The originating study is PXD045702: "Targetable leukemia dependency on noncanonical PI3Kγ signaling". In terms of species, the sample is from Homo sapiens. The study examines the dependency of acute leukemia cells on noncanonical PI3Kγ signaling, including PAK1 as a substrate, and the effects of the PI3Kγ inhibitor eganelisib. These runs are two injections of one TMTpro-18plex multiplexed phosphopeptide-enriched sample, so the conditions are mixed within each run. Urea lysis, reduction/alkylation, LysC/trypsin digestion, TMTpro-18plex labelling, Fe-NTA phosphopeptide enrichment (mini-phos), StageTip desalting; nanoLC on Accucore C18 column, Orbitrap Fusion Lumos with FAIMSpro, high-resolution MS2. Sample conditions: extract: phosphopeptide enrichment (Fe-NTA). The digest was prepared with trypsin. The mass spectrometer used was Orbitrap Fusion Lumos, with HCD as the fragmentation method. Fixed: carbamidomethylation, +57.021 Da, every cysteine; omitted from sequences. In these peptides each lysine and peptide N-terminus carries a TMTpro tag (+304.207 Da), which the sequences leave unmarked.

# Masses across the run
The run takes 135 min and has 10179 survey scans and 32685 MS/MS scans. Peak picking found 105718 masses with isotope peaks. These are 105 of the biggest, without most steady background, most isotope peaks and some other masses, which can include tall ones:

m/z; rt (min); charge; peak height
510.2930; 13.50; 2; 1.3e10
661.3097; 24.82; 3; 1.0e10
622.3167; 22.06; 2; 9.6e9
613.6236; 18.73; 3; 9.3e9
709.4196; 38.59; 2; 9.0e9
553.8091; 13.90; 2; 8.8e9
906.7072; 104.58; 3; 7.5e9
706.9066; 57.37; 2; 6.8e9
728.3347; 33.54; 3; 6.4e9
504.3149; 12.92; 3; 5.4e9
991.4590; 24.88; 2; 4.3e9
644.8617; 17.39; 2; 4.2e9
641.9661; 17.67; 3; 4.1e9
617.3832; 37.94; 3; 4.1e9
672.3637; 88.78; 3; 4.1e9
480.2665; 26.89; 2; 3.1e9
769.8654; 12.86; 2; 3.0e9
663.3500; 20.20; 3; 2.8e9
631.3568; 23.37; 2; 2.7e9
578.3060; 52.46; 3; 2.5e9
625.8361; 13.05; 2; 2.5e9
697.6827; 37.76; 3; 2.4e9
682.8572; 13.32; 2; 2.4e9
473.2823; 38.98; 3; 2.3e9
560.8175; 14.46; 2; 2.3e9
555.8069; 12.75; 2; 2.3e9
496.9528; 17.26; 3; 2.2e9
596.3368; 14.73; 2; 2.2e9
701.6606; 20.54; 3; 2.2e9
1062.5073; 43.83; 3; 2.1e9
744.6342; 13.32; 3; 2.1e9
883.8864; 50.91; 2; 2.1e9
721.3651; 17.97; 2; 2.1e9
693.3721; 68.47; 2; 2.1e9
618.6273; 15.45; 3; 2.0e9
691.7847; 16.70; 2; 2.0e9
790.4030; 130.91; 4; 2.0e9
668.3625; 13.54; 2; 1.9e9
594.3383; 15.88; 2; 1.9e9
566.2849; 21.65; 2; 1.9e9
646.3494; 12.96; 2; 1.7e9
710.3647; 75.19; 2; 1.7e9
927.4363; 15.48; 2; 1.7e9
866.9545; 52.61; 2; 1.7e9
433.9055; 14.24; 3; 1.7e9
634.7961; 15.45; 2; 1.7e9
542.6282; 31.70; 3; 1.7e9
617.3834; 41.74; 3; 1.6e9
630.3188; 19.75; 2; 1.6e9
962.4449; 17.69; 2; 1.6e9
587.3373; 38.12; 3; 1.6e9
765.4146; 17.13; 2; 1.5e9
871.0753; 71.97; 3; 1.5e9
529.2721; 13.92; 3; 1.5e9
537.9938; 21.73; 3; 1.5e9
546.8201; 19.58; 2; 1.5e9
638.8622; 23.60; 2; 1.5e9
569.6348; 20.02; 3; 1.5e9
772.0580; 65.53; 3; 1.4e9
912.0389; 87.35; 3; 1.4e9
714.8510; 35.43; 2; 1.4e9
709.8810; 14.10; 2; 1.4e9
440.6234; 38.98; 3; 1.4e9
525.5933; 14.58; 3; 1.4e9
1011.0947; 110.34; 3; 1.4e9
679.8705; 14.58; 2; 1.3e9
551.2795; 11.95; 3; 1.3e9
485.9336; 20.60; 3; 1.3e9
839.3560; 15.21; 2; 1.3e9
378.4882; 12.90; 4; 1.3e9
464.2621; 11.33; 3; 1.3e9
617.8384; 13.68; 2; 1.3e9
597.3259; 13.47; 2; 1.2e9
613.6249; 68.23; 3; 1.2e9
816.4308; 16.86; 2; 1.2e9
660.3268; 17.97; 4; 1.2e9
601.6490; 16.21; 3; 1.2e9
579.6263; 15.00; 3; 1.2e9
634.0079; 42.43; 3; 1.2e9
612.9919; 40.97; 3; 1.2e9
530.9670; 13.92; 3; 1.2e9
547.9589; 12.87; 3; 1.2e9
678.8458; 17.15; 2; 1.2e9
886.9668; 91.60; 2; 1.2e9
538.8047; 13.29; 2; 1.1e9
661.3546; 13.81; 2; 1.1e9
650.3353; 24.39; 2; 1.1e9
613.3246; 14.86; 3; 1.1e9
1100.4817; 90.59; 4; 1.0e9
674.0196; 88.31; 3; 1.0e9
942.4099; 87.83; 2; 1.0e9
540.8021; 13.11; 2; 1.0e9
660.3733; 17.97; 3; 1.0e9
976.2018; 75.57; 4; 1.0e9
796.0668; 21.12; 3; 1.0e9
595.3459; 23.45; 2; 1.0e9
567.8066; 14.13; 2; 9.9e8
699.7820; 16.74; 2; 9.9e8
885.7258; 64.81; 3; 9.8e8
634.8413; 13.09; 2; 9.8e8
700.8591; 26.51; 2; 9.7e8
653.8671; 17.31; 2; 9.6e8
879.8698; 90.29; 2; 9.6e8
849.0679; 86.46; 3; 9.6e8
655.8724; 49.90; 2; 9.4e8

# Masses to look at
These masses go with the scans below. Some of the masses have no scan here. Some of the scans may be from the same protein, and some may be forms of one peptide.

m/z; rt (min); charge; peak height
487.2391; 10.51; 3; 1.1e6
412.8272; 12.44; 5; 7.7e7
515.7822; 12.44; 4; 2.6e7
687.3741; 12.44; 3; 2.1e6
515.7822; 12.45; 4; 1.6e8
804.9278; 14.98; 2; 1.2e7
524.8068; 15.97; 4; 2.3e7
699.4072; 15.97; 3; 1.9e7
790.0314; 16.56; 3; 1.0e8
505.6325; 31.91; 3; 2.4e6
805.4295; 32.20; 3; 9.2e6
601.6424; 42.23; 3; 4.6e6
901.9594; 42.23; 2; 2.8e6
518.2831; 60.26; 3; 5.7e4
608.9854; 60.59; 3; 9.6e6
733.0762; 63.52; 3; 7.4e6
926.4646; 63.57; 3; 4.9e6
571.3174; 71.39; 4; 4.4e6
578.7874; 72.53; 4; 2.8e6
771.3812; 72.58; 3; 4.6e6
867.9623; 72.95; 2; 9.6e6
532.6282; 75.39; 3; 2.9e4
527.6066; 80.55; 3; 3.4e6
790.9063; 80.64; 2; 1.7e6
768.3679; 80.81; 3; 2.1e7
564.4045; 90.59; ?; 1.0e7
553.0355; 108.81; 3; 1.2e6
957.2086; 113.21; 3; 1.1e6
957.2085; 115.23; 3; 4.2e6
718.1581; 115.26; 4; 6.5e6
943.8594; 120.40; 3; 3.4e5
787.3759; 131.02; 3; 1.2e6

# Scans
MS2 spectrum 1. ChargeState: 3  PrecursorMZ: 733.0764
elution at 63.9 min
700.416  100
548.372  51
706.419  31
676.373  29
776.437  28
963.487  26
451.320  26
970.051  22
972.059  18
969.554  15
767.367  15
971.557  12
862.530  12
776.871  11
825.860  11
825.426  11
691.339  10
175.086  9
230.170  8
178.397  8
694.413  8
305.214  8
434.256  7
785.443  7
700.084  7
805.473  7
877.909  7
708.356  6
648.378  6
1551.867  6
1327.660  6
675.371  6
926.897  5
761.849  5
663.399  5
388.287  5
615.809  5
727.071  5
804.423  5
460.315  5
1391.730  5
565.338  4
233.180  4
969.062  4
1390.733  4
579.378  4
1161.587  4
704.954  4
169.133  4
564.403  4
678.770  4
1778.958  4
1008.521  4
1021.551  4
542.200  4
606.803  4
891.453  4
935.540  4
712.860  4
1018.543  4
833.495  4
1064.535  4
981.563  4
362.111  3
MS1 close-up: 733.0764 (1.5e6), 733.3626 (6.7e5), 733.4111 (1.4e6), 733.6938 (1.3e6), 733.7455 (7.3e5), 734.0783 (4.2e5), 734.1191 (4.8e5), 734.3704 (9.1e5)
Possible sequences:
#1 EMGS(ph)LSIKDPK 0.95
Source protein: Serine/threonine-protein kinase 10 (STK10, O94804)
Identified fragments:
451.320,y1
548.372,y2
663.399,y3
704.954,y7^2+
434.256,b1
825.426,b9^2+
833.495,y10-H3PO4^2+
691.339,b4-H3PO4
804.423,b5-H3PO4
891.453,b6-H3PO4
1551.867,b9-H3PO4
776.437,b9-H3PO4^2+
700.416,parent-H3PO4^3+
727.071,parent-H2O^3+
305.214,tag ion

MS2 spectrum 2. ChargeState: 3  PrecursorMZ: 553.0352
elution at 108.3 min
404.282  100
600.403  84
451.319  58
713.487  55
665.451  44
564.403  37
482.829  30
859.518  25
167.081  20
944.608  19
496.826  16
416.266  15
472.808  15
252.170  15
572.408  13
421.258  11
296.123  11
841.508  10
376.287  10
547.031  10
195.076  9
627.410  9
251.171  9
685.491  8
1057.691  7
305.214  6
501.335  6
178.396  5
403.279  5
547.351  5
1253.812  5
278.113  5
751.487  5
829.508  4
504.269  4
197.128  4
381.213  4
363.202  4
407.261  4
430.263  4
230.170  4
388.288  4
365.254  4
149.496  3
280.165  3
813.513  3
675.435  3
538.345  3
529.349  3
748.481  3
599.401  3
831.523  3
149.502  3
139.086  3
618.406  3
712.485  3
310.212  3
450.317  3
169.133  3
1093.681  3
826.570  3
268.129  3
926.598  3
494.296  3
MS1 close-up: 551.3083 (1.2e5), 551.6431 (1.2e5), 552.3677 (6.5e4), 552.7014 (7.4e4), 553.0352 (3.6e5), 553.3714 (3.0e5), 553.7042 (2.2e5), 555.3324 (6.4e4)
Possible sequences:
#1 VPVLIS(-h2o)PTLK 0.85
Source protein: Tyrosine-protein kinase ABL2 (ABL2, P42684)
Identified fragments:
451.319,y1
564.403,y2
665.451,y3
831.523,y5
416.266,y5^2+
944.608,y6
472.808,y6^2+
1057.691,y7
529.349,y7^2+
1253.812,y9
627.410,y9^2+
404.282,b1
501.335,b2
600.403,b3
713.487,b4
826.570,b5
813.513,y5-H2O
407.261,y5-H2O^2+
926.598,y6-H2O
618.406,y9-H2O^2+
376.287,a1
572.408,a3
685.491,a4
547.031,parent-H2O^3+
139.086,S(-h2o)P-CO internal
167.081,S(-h2o)P internal
169.133,PV-CO internal
197.128,PV internal
268.129,S(-h2o)PT internal
280.165,IS(-h2o)P internal
310.212,PVL internal
381.213,IS(-h2o)PT internal
305.214,tag ion

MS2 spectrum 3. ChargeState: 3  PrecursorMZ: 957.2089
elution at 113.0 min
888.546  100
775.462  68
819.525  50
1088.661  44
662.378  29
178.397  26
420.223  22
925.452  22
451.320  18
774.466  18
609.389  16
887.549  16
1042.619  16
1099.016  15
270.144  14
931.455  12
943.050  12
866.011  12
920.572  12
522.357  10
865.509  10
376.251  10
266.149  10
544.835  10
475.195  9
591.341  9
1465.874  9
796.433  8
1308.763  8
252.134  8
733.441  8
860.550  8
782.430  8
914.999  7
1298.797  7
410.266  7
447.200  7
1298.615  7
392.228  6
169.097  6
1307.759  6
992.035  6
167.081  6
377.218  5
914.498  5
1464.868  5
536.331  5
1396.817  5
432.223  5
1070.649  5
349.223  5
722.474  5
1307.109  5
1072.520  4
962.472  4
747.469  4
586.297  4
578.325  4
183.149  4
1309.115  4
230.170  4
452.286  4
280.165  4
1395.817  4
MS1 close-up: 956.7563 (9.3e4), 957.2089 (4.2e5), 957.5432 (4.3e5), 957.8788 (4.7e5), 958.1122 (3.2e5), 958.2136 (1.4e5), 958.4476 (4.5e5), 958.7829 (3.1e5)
Possible sequences:
#1 AGGTALLPGPPAPS(ph)PLPATPLSAK 0.99
Source protein: Rho guanine nucleotide exchange factor 18 (ARHGEF18, Q6ZSZ5)
Identified fragments:
451.320,y1
522.357,y2
609.389,y3
722.474,y4
819.525,y5
410.266,y5^2+
920.572,y6
1088.661,y8
544.835,y8^2+
1298.797,y10
914.498,y15^2+
376.251,b1
591.341,b4
662.378,b5
775.462,b6
888.546,b7
1042.619,b9
1307.759,b12
1070.649,y8-H2O
1464.868,y12-H3PO4
865.509,y15-H3PO4^2+
747.469,a6
860.550,a7
169.097,PA internal
252.134,PGP internal
266.149,PPA internal
270.144,PAT internal
420.223,PGPPA internal
475.195,PS(ph)PL internal
866.011,y15-H3PO4^2+ iso1
914.999,y15^2+ iso1
1308.763,b12 iso1
1465.874,y12-H3PO4 iso1

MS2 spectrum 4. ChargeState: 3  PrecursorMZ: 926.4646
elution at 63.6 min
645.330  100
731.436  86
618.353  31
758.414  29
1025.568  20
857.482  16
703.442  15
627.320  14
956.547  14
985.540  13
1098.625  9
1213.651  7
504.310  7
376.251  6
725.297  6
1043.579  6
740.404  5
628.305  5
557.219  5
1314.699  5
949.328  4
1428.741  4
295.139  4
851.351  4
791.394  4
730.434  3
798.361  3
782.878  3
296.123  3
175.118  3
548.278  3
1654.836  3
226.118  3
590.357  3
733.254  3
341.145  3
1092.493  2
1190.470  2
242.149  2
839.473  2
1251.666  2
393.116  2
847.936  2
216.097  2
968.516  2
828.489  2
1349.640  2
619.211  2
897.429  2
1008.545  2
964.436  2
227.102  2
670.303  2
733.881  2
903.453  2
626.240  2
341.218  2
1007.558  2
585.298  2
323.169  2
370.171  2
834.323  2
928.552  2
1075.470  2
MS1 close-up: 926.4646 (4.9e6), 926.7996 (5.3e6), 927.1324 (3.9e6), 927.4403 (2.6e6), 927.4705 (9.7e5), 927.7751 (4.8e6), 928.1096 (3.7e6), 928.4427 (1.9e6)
Possible sequences:
#1 AQNLPQS(ph)PENTDLQVIPGSQTR 0.99
Source protein: Metal transporter CNNM3 (CNNM3, Q8NE01)
Identified fragments:
175.118,y1
548.278,y5
645.330,y6
323.169,y6^2+
758.414,y7
857.482,y8
985.540,y9
1098.625,y10
1213.651,y11
1314.699,y12
1428.741,y13
1654.836,y15
376.251,b1
504.310,b2
618.353,b3
731.436,b4
828.489,b5
956.547,b6
1349.640,b9
627.320,y6-H2O
628.305,y6-NH3
740.404,y7-H2O
839.473,y8-H2O
968.516,y9-NH3
1025.568,b7-H3PO4
1251.666,b9-H3PO4
590.357,a3
703.442,a4
928.552,a6
216.097,NT internal
226.118,PQ internal
227.102,PE internal
242.149,LQ internal
341.145,PEN internal
341.218,LQV internal
370.171,PGSQ internal
393.116,PQS(ph) internal
557.219,PENTD internal
619.211,PQS(ph)PE internal
670.303,PENTDL internal
733.254,PQS(ph)PEN internal

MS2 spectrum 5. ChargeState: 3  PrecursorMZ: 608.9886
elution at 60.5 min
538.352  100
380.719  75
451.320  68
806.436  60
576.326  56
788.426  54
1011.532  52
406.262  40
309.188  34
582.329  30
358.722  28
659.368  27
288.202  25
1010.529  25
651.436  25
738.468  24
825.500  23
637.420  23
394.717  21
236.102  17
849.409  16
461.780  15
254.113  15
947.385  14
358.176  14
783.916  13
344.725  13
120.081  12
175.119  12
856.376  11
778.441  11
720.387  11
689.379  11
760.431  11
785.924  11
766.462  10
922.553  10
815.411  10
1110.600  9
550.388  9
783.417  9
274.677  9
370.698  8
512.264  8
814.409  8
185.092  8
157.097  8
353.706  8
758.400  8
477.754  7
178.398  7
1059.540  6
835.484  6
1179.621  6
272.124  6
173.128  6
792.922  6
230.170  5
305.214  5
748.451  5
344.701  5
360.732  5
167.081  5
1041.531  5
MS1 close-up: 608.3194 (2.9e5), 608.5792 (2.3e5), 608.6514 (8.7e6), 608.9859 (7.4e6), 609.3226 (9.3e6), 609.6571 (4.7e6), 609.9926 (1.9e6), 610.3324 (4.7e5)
Possible sequences:
#1 SRS(ph)VPVSFYEIR at M+1 0.40
Source protein: Rho guanine nucleotide exchange factor 18 (ARHGEF18, Q6ZSZ5), if the peptide is right
Identified fragments:
175.119,y1
288.202,y2
274.677,b2^2+
358.176,b3^2+
814.409,b4
1010.529,b6
309.188,b3-H3PO4^2+
358.722,b4-H3PO4^2+
120.081,F immonium
305.214,tag ion
815.411,b4 iso1
1011.532,b6 iso1

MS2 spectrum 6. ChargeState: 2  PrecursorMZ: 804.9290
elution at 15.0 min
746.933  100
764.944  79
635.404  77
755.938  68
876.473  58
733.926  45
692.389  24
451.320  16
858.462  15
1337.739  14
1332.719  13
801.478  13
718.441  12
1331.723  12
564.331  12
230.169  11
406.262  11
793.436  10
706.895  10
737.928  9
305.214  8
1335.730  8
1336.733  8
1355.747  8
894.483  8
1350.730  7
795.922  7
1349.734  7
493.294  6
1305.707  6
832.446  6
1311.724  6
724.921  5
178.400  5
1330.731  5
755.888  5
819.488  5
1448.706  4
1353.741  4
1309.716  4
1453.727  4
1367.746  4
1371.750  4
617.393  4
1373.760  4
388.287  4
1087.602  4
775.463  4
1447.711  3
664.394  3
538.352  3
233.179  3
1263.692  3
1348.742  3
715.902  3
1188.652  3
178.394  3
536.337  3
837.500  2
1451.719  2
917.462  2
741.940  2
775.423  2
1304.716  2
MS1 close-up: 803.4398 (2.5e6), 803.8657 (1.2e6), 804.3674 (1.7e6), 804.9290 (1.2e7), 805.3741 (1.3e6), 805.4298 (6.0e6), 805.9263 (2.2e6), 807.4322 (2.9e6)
Possible sequences:
#1 TSAQTT(ph)PSK 0.99
Source protein: Centrosomal protein 43 (CEP43, O95684)
Identified fragments:
451.320,y1
538.352,y2
635.404,y3
917.462,y5
406.262,b1
493.294,b2
564.331,b3
692.389,b4
793.436,b5
617.393,y3-H2O
718.441,y4-H3PO4
819.488,y5-H3PO4
775.423,b5-H2O
876.473,b6-H3PO4
536.337,a3
664.394,a4
755.938,parent-H3PO4^2+
795.922,parent-H2O^2+
305.214,tag ion

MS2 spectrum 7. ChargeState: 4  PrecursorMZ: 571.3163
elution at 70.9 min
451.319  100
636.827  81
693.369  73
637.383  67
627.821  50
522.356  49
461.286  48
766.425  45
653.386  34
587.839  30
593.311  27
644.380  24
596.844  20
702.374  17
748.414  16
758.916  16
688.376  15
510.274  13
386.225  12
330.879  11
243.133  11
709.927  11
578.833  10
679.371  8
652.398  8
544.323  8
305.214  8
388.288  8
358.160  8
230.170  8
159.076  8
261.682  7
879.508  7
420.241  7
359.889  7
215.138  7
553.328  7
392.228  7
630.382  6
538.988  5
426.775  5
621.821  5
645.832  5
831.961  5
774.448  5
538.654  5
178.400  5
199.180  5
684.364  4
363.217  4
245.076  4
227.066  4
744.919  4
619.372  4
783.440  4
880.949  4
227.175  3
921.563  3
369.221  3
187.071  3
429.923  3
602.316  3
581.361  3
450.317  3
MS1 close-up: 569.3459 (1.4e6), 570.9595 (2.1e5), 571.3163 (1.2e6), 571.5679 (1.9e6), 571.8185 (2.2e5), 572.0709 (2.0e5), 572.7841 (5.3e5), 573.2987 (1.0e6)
Possible sequences:
#1 DKS(ph)PSSLLEDAK 0.99
Source protein: Tyrosine-protein kinase ABL2 (ABL2, P42684)
Identified fragments:
451.319,y1
522.356,y2
261.682,y2^2+
637.383,y3
766.425,y4
879.508,y5
420.241,b1
426.775,b2^2+
510.274,b3^2+
602.316,b5^2+
645.832,b6^2+
702.374,b7^2+
758.916,b8^2+
880.949,b10^2+
619.372,y3-H2O
748.414,y4-H2O
921.563,b3-H3PO4
461.286,b3-H3PO4^2+
553.328,b5-H3PO4^2+
593.311,b5-H2O^2+
596.844,b6-H3PO4^2+
636.827,b6-H2O^2+
653.386,b7-H3PO4^2+
693.369,b7-H2O^2+
709.927,b8-H3PO4^2+
774.448,b9-H3PO4^2+
831.961,b10-H3PO4^2+
159.076,DA-CO internal
187.071,DA internal
199.180,LL-CO internal
215.138,LE-CO internal
227.066,ED-H2O internal
227.175,LL internal
243.133,LE internal
245.076,ED internal
358.160,LED internal
305.214,tag ion

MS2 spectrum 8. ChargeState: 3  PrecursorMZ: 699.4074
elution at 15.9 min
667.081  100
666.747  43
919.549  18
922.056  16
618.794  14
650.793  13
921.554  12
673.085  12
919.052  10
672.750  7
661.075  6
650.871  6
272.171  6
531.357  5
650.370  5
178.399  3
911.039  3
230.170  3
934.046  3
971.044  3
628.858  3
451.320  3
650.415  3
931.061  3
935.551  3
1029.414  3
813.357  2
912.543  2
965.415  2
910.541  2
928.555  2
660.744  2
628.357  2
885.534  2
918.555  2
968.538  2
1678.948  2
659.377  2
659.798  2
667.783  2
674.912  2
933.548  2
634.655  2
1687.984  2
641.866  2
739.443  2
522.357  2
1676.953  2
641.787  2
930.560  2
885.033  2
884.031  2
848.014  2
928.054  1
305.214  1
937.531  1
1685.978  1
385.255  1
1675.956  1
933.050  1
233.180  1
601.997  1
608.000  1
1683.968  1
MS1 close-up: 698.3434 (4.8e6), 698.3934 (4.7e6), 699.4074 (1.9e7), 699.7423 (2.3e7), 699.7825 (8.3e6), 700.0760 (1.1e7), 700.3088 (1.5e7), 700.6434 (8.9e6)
Possible sequences:
#1 RKVS(ph)SAEGAAK 0.99
Source protein: Non-histone chromosomal protein HMG-14 (HMGN1, P05114)
Identified fragments:
451.320,y1
522.357,y2
650.415,y4
937.531,y7
659.377,b6^2+
531.357,b4-H3PO4^2+
650.370,b6-H2O^2+
650.871,b6-NH3^2+
674.912,b7-H3PO4^2+
666.747,parent-H3PO4^3+
305.214,tag ion
667.081,parent-H3PO4^3+ iso1

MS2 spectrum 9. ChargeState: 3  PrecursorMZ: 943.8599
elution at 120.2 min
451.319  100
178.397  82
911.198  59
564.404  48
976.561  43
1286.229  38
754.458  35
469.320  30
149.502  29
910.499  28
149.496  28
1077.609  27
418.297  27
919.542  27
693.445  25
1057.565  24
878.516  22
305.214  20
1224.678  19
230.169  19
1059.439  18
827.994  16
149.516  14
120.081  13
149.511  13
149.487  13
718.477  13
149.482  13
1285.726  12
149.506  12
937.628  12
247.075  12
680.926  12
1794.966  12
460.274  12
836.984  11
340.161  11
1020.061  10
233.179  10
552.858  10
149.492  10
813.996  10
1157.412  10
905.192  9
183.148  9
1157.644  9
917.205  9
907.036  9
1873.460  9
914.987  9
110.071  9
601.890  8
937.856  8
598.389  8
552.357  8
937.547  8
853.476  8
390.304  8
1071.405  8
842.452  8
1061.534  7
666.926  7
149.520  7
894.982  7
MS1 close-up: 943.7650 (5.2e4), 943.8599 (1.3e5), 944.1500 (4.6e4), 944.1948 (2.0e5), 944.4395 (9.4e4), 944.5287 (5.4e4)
Possible sequences:
#1 ISKPS(ph)VSAFFTGPEELK 0.98
Source protein: Kelch repeat and BTB domain-containing protein 7 (KBTBD7, Q8WVZ9)
Identified fragments:
451.319,y1
564.404,y2
693.445,y3
919.542,y5
460.274,y5^2+
976.561,y6
1077.609,y7
1224.678,y8
418.297,b1
937.628,b3
469.320,b3^2+
1794.966,y14-H3PO4
1157.644,y16-H3PO4^2+
552.357,b5-H3PO4^2+
601.890,b6-H3PO4^2+
680.926,b8-H3PO4^2+
754.458,b9-H3PO4^2+
827.994,b10-H3PO4^2+
878.516,b11-H3PO4^2+
907.036,b12-H3PO4^2+
390.304,a1
911.198,parent-H3PO4^3+
937.856,parent-H2O^3+
120.081,F immonium
305.214,tag ion
552.858,b5-H3PO4^2+ iso1

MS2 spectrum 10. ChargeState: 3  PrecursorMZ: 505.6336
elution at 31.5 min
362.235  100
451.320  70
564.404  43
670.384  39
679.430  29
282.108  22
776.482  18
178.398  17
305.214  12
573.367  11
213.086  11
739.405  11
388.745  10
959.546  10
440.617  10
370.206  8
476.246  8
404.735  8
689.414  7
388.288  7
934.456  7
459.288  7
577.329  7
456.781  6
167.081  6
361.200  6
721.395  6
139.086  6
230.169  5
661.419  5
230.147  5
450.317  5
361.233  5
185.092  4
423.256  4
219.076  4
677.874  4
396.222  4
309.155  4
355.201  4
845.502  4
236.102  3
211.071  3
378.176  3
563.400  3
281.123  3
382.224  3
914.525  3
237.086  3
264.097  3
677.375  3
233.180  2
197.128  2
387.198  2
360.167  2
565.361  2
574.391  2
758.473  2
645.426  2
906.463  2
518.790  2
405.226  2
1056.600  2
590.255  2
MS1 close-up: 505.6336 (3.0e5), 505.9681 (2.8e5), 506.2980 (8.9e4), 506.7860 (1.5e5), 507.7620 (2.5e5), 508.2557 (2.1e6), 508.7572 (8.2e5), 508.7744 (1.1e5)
Possible sequences:
#1 GPPNS(-h2o)PDLK 0.90
Source protein: Rho guanine nucleotide exchange factor 18 (ARHGEF18, Q6ZSZ5)
Identified fragments:
451.320,y1
564.404,y2
679.430,y3
776.482,y4
388.745,y4^2+
845.502,y5
423.256,y5^2+
959.546,y6
1056.600,y7
577.329,y8^2+
362.235,b1
459.288,b2
670.384,b4
739.405,b5
661.419,y3-H2O
758.473,y4-H2O
721.395,b5-H2O
934.456,b7-NH3
139.086,S(-h2o)P-CO internal
167.081,S(-h2o)P internal
185.092,PD-CO internal
213.086,PD internal
264.097,S(-h2o)PD-H2O internal
281.123,PNS(-h2o) internal
282.108,S(-h2o)PD internal
309.155,PPN internal
378.176,PPNS(-h2o) internal
590.255,PPNS(-h2o)PD internal
305.214,tag ion

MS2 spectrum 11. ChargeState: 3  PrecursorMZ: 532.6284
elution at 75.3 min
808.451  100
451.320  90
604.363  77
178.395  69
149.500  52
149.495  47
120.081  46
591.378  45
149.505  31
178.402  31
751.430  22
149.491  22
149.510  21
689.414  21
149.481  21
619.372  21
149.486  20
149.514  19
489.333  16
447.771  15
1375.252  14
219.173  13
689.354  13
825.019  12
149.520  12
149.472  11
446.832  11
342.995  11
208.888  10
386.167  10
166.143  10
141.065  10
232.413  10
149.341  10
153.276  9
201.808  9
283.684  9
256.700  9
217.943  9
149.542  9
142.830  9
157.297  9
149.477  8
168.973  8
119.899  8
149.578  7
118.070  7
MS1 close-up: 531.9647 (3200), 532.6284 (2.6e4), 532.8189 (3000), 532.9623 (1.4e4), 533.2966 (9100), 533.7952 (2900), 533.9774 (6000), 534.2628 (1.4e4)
Possible sequences:
#1 LADFGVS(ph)AK 0.99
Source protein: Serine/threonine-protein kinase 10 (STK10, O94804) (or a close relative)
Identified fragments:
451.320,y1
689.354,y3
489.333,b2
604.363,b3
751.430,b4
808.451,b5
591.378,y3-H3PO4
447.771,y6-H3PO4^2+
120.081,F immonium

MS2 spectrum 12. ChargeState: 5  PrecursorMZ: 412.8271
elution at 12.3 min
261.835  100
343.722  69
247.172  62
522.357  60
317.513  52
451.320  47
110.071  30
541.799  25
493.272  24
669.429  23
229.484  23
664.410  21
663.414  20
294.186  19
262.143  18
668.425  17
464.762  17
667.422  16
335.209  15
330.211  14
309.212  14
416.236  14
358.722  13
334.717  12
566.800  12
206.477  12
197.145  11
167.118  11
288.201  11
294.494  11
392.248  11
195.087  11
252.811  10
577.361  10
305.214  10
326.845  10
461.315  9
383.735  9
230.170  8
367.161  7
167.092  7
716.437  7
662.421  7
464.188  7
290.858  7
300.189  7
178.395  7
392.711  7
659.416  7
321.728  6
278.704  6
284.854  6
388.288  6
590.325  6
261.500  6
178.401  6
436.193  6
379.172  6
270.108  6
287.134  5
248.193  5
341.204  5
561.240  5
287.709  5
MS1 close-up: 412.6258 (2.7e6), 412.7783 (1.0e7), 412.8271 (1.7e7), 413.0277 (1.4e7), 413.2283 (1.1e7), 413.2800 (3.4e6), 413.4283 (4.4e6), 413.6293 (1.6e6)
Possible sequences:
#1 RRS(ph)PPPGPDGHAK 0.99
Source protein: tRNA (guanine-N(7)-)-methyltransferase non-catalytic subunit WDR4 (WDR4, P57081)
Identified fragments:
451.320,y1
522.357,y2
659.416,y3
330.211,y3^2+
716.437,y4
358.722,y4^2+
416.236,y5^2+
464.762,y6^2+
493.272,y7^2+
541.799,y8^2+
590.325,y9^2+
461.315,b1
309.212,b2^2+
206.477,b2^3+
392.711,b3^2+
262.143,b3^3+
294.494,b4^3+
326.845,b5^3+
566.800,b7^2+
343.722,b3-H3PO4^2+
392.248,b4-H3PO4^2+
167.092,GH-CO internal
195.087,GH internal
270.108,GPD internal
367.161,PGPD internal
561.240,PGPDGH internal
110.071,H immonium
305.214,tag ion

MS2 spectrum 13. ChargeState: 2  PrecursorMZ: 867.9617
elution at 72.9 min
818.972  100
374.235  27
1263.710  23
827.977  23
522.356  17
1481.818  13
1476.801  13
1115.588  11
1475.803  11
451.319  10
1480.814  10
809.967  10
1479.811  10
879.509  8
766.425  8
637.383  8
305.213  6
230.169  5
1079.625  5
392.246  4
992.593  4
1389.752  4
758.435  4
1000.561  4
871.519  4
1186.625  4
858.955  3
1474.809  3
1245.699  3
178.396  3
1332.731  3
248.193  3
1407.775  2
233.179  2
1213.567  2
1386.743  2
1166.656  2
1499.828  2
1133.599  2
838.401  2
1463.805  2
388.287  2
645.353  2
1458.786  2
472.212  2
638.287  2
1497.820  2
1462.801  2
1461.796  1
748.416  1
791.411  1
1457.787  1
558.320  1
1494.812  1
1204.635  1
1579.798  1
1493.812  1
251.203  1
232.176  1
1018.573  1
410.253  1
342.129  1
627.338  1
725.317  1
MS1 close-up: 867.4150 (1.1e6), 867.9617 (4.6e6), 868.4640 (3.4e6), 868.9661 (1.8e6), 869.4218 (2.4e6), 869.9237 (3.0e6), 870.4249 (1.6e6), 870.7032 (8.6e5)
Against scan 7, the neutral mass is about 547.33 Da lighter. Shared peaks include scan 7's y1, y2, y3, y4 and y5.
Possible sequences:
#1 S(ph)PSSLLEDAK 0.99
Source protein: Tyrosine-protein kinase ABL2 (ABL2, P42684)
Identified fragments:
451.319,y1
522.356,y2
637.383,y3
766.425,y4
879.509,y5
992.593,y6
1079.625,y7
1166.656,y8
1263.710,y9
472.212,b1
1213.567,b8
748.416,y4-H2O
1245.699,y9-H2O
558.320,b3-H3PO4
638.287,b3-H2O
645.353,b4-H3PO4
725.317,b4-H2O
758.435,b5-H3PO4
838.401,b5-H2O
871.519,b6-H3PO4
1000.561,b7-H3PO4
1115.588,b8-H3PO4
1186.625,b9-H3PO4
818.972,parent-H3PO4^2+
858.955,parent-H2O^2+
627.338,PSSLLE internal
305.213,tag ion

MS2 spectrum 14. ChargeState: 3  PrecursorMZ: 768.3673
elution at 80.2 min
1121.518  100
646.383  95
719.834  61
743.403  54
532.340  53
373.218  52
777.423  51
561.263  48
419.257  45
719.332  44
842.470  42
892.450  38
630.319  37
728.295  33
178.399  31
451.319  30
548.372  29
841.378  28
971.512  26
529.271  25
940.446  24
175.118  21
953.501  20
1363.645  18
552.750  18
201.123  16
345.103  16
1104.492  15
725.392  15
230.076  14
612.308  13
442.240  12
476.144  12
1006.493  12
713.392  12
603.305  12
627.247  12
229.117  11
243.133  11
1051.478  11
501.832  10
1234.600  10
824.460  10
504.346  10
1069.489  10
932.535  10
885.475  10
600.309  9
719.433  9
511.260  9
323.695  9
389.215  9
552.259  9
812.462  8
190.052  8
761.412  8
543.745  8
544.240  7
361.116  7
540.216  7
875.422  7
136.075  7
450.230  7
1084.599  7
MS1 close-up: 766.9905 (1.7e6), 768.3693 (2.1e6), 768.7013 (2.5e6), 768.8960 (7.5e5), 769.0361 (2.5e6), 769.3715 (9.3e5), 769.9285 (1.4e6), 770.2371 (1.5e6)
Possible sequences:
#1 NINMDNDLEVLTSS(ph)PTR 0.98
Source protein: Ubiquitin carboxyl-terminal hydrolase 16 (USP16, Q9Y5T5)
Identified fragments:
175.118,y1
373.218,y3
540.216,y4
627.247,y5
728.295,y6
841.378,y7
940.446,y8
1069.489,y9
419.257,b1
532.340,b2
646.383,b3
777.423,b4
892.450,b5
1006.493,b6
1121.518,b7
1234.600,b8
1363.645,b9
442.240,y4-H3PO4
529.271,y5-H3PO4
630.319,y6-H3PO4
743.403,y7-H3PO4
842.470,y8-H3PO4
971.512,y9-H3PO4
1051.478,y9-H2O
1084.599,y10-H3PO4
600.309,y11-H3PO4^2+
875.422,b5-NH3
1104.492,b7-NH3
504.346,a2
201.123,DL-CO internal
229.117,DL internal
230.076,DN internal
243.133,LE internal
345.103,DND internal
361.116,NMD internal
476.144,MDND internal

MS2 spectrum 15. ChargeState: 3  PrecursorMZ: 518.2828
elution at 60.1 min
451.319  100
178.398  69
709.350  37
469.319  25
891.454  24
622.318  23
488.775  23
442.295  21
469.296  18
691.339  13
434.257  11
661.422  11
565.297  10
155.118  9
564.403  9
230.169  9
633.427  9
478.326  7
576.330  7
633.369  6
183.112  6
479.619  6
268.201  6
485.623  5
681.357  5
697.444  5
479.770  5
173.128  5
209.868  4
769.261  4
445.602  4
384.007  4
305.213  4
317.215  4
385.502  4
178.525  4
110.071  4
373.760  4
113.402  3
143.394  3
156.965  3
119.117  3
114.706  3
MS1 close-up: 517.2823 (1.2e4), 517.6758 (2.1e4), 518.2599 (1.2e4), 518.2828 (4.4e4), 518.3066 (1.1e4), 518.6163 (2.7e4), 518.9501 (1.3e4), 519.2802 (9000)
Possible sequences:
#1 EMGSLS(ph)IK 0.99
Source protein: Serine/threonine-protein kinase 10 (STK10, O94804)
Identified fragments:
451.319,y1
564.403,y2
434.257,b1
565.297,b2
622.318,b3
709.350,b4
633.427,y3-H3PO4
317.215,y3-H3PO4^2+
373.760,y4-H3PO4^2+
691.339,b4-H2O
891.454,b6-H3PO4
681.357,a4
485.623,parent-H3PO4^3+
305.213,tag ion

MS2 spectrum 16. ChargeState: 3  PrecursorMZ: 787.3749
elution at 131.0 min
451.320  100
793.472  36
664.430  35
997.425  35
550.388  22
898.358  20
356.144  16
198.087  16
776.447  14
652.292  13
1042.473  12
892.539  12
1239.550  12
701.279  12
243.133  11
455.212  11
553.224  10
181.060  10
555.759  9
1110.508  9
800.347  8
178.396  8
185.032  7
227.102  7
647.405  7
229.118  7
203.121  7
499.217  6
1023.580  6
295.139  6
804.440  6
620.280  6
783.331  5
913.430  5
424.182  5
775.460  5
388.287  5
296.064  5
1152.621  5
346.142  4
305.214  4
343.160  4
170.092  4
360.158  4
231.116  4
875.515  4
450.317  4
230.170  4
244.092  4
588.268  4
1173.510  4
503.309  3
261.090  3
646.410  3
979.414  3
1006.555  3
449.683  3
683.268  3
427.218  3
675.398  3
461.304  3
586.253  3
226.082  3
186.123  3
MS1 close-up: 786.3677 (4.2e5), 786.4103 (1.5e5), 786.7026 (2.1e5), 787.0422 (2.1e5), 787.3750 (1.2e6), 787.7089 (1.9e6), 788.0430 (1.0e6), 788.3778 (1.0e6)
Possible sequences: no peptide assigned

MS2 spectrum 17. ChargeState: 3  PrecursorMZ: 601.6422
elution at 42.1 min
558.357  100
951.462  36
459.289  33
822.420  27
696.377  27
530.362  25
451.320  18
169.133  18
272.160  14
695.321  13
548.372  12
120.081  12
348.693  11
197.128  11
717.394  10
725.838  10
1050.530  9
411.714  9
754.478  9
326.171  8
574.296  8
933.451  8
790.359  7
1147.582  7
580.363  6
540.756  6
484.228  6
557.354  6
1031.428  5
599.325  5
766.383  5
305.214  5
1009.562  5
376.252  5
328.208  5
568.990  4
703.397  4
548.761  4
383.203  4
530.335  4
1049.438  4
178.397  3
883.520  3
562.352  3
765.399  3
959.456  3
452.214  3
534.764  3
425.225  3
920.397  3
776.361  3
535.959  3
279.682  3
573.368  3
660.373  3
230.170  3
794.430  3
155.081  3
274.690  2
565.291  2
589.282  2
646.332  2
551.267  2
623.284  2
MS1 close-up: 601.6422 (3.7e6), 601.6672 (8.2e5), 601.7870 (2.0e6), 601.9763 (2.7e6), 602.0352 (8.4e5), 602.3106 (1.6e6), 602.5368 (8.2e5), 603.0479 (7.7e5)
Possible sequences:
#1 PGVPVEGS(ph)PGRNPGV 0.99
Source protein: Metal transporter CNNM3 (CNNM3, Q8NE01)
Identified fragments:
272.160,y3
599.325,y6
696.377,y7
348.693,y7^2+
920.397,y9
1049.438,y10
623.284,y12^2+
459.289,b2
558.357,b3
754.478,b5
883.520,b6
766.383,b12^2+
765.399,y8-H3PO4
383.203,y8-H3PO4^2+
822.420,y9-H3PO4
411.714,y9-H3PO4^2+
951.462,y10-H3PO4
1031.428,y10-H2O
1050.530,y11-H3PO4
1147.582,y12-H3PO4
574.296,y12-H3PO4^2+
1009.562,b8-H3PO4
660.373,b11-H3PO4^2+
717.394,b12-H3PO4^2+
794.430,b14-H3PO4^2+
530.362,a3
155.081,PG internal
169.133,VP-CO internal
197.128,VP internal
326.171,PVE internal
425.225,PGRN internal
305.214,tag ion

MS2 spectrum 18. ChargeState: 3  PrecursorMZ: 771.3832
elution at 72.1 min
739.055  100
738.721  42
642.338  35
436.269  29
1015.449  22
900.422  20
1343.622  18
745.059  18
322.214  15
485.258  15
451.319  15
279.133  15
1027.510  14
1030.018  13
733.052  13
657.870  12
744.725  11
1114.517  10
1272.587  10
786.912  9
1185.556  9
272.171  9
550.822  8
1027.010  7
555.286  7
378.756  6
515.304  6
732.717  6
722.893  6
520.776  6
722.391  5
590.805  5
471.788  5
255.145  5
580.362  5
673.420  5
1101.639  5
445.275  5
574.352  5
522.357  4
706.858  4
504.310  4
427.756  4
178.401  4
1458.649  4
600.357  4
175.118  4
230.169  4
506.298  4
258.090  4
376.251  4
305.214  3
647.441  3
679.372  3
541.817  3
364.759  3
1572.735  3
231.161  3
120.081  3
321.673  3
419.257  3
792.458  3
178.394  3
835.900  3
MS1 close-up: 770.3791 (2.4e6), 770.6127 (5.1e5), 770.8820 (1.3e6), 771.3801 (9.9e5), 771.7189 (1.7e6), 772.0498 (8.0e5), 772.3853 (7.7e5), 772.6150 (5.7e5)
Possible sequences:
#1 RLS(ph)LDASAVDEEPCLPR 0.99
Source protein: Rho guanine nucleotide exchange factor 18 (ARHGEF18, Q6ZSZ5)
Identified fragments:
175.118,y1
272.171,y2
642.338,y5
321.673,y5^2+
900.422,y7
1015.449,y8
1114.517,y9
1185.556,y10
1272.587,y11
1343.622,y12
1458.649,y13
231.161,b1^2+
485.258,b5^2+
520.776,b6^2+
706.858,b10^2+
835.900,b12^2+
255.145,y2-NH3
322.214,b3-H3PO4^2+
378.756,b4-H3PO4^2+
436.269,b5-H3PO4^2+
471.788,b6-H3PO4^2+
515.304,b7-H3PO4^2+
555.286,b7-H2O^2+
550.822,b8-H3PO4^2+
590.805,b8-H2O^2+
600.357,b9-H3PO4^2+
657.870,b10-H3PO4^2+
722.391,b11-H3PO4^2+
786.912,b12-H3PO4^2+
738.721,parent-H3PO4^3+
258.090,PC internal
305.214,tag ion
722.893,b11-H3PO4^2+ iso1
739.055,parent-H3PO4^3+ iso1

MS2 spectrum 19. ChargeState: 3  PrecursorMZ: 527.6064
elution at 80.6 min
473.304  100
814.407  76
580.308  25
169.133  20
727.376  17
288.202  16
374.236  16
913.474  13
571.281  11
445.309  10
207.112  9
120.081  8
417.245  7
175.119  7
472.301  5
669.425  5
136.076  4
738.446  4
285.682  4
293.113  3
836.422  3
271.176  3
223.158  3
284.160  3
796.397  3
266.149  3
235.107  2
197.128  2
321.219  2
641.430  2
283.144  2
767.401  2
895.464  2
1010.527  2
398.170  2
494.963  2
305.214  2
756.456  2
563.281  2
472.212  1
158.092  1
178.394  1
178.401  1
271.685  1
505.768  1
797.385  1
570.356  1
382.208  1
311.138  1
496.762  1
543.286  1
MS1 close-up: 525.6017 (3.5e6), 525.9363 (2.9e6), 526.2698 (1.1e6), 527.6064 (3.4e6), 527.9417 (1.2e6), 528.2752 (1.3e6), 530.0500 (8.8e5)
Possible sequences:
#1 S(ph)VPVSFYEIR 0.99
Source protein: Rho guanine nucleotide exchange factor 18 (ARHGEF18, Q6ZSZ5)
Identified fragments:
175.119,y1
288.202,y2
417.245,y3
580.308,y4
727.376,y5
814.407,y6
913.474,y7
1010.527,y8
505.768,y8^2+
472.212,b1
571.281,b2
767.401,b4
158.092,y1-NH3
271.176,y2-NH3
563.281,y4-NH3
796.397,y6-H2O
797.385,y6-NH3
895.464,y7-H2O
496.762,y8-H2O^2+
473.304,b2-H3PO4
570.356,b3-H3PO4
669.425,b4-H3PO4
756.456,b5-H3PO4
836.422,b5-H2O
543.286,a2
169.133,VP-CO internal
197.128,VP internal
207.112,SF-CO internal
235.107,SF internal
266.149,PVS-H2O internal
283.144,FY-CO internal
284.160,PVS internal
293.113,YE internal
311.138,FY internal
398.170,SFY internal
120.081,F immonium
136.076,Y immonium
305.214,tag ion

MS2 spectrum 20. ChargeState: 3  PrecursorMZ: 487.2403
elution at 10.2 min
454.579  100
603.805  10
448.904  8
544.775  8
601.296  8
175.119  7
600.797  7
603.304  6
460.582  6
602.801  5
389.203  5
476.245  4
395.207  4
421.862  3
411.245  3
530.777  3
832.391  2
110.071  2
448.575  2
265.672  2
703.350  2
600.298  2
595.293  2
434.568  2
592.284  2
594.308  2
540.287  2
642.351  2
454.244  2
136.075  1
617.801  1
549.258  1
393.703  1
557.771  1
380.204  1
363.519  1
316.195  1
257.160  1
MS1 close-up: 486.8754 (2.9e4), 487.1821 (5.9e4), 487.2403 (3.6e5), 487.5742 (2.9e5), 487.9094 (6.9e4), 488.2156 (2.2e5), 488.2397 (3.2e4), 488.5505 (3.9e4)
Possible sequences:
#1 S(ph)REYEHVR 0.99
Source protein: Serine/threonine-protein kinase 10 (STK10, O94804)
Identified fragments:
175.119,y1
411.245,y3
540.287,y4
703.350,y5
832.391,y6
257.160,y2-NH3
265.672,b2-H3PO4^2+
476.245,b5-H3PO4^2+
544.775,b6-H3PO4^2+
594.308,b7-H3PO4^2+
454.579,parent-H3PO4^3+
110.071,H immonium
136.075,Y immonium

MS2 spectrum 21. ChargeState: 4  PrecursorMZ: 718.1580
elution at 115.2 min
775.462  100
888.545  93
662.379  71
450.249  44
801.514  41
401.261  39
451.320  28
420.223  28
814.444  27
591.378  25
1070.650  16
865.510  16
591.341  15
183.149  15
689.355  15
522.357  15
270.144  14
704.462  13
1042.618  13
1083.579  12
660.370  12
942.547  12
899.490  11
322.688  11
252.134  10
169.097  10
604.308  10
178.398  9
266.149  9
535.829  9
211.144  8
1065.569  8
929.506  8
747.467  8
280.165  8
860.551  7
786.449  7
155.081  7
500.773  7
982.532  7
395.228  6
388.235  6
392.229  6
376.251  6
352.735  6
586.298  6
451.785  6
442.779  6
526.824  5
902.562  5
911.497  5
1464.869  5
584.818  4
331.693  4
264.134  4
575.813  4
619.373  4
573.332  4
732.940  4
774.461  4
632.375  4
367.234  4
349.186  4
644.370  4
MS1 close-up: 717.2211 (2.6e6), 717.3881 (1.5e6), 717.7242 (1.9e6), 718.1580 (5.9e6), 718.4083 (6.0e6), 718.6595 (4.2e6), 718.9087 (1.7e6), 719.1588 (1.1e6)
The same neutral mass as scan 3, in a different charge state, but 2 min later. A modification may sit on another residue here, which would move the fragments between the two sites. Recurring here: that scan's b1, b4, b5, b6, b7, b9, y1 and y2.
Possible sequences:
#1 AGGTALLPGPPAPSPLPATPLS(ph)AK 0.99
Source protein: Rho guanine nucleotide exchange factor 18 (ARHGEF18, Q6ZSZ5)
Identified fragments:
451.320,y1
522.357,y2
689.355,y3
899.490,y5
450.249,y5^2+
500.773,y6^2+
584.818,y8^2+
376.251,b1
591.341,b4
662.379,b5
775.462,b6
888.545,b7
1042.618,b9
591.378,y3-H3PO4
704.462,y4-H3PO4
352.735,y4-H3PO4^2+
801.514,y5-H3PO4
401.261,y5-H3PO4^2+
902.562,y6-H3PO4
982.532,y6-H2O
451.785,y6-H3PO4^2+
1070.650,y8-H3PO4
535.829,y8-H3PO4^2+
575.813,y8-H2O^2+
1464.869,y12-H3PO4
732.940,y12-H3PO4^2+
865.510,y15-H3PO4^2+
942.547,y17-H3PO4^2+
573.332,b4-H2O
644.370,b5-H2O
747.467,a6
860.551,a7
155.081,PG internal
169.097,PA internal
183.149,LP-CO internal
211.144,LP internal
252.134,PGP internal
266.149,PPA internal
270.144,PAT internal
349.186,PGPP internal
395.228,PSPL internal
420.223,PGPPA internal

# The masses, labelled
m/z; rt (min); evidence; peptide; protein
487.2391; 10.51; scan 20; S(ph)REYEHVR; STK10
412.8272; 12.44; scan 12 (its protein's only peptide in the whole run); RRS(ph)PPPGPDGHAK; WDR4 (rests on one peptide)
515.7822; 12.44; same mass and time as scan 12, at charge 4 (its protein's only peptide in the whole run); RRS(ph)PPPGPDGHAK; WDR4 (rests on one peptide)
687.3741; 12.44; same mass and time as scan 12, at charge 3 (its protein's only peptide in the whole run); RRS(ph)PPPGPDGHAK; WDR4 (rests on one peptide)
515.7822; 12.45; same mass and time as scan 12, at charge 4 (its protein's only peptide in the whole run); RRS(ph)PPPGPDGHAK; WDR4 (rests on one peptide)
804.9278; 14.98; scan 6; TSAQTT(ph)PSK; CEP43
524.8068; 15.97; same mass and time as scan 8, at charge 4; RKVS(ph)SAEGAAK; HMGN1
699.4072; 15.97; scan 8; RKVS(ph)SAEGAAK; HMGN1
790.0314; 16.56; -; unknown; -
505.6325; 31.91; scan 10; GPPNS(-h2o)PDLK; ARHGEF18
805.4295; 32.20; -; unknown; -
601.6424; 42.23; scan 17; PGVPVEGS(ph)PGRNPGV; CNNM3
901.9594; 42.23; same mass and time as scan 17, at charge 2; PGVPVEGS(ph)PGRNPGV; CNNM3
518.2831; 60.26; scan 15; EMGSLS(ph)IK; STK10
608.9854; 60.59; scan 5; SRS(ph)VPVSFYEIR at M+1 (only a guess); ARHGEF18, if the peptide is right
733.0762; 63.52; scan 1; EMGS(ph)LSIKDPK; STK10
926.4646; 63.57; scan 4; AQNLPQS(ph)PENTDLQVIPGSQTR; CNNM3
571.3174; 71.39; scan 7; DKS(ph)PSSLLEDAK; ABL2
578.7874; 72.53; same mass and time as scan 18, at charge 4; RLS(ph)LDASAVDEEPCLPR; ARHGEF18
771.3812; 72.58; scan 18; RLS(ph)LDASAVDEEPCLPR; ARHGEF18
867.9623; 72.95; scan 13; S(ph)PSSLLEDAK; ABL2
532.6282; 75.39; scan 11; LADFGVS(ph)AK; STK10 (or a close relative)
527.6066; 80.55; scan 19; S(ph)VPVSFYEIR; ARHGEF18
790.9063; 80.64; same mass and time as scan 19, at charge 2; S(ph)VPVSFYEIR; ARHGEF18
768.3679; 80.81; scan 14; NINMDNDLEVLTSS(ph)PTR; USP16
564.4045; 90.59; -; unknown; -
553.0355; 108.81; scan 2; VPVLIS(-h2o)PTLK; ABL2
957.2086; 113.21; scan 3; AGGTALLPGPPAPS(ph)PLPATPLSAK; ARHGEF18
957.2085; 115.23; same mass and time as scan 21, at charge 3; AGGTALLPGPPAPSPLPATPLS(ph)AK; ARHGEF18
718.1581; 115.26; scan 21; AGGTALLPGPPAPSPLPATPLS(ph)AK; ARHGEF18
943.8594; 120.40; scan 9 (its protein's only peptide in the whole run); ISKPS(ph)VSAFFTGPEELK; KBTBD7 (rests on one peptide)
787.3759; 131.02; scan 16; unknown; -

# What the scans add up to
- Scans 1, 11, 15 and 20: 4 peptides of Serine/threonine-protein kinase 10 (STK10, O94804). These scans cover residues 20-27, 173-181 and 511-521 of its 968 residues. 1 of the peptides could also come from a close relative.
- Scans 2, 7 and 13: 3 peptides of Tyrosine-protein kinase ABL2 (ABL2, P42684). These scans cover residues 629-640 and 931-940 of its 1182 residues.
- Scans 3, 10, 18, 19 and 21: 4 peptides of Rho guanine nucleotide exchange factor 18 (ARHGEF18, Q6ZSZ5). These scans cover residues 92-108, 155-164, 944-952 and 1327-1350 of its 1361 residues. Scan 5 may belong here too.
- Scans 4 and 17: 2 peptides of Metal transporter CNNM3 (CNNM3, Q8NE01). These scans cover residues 655-676 and 693-707 of its 707 residues.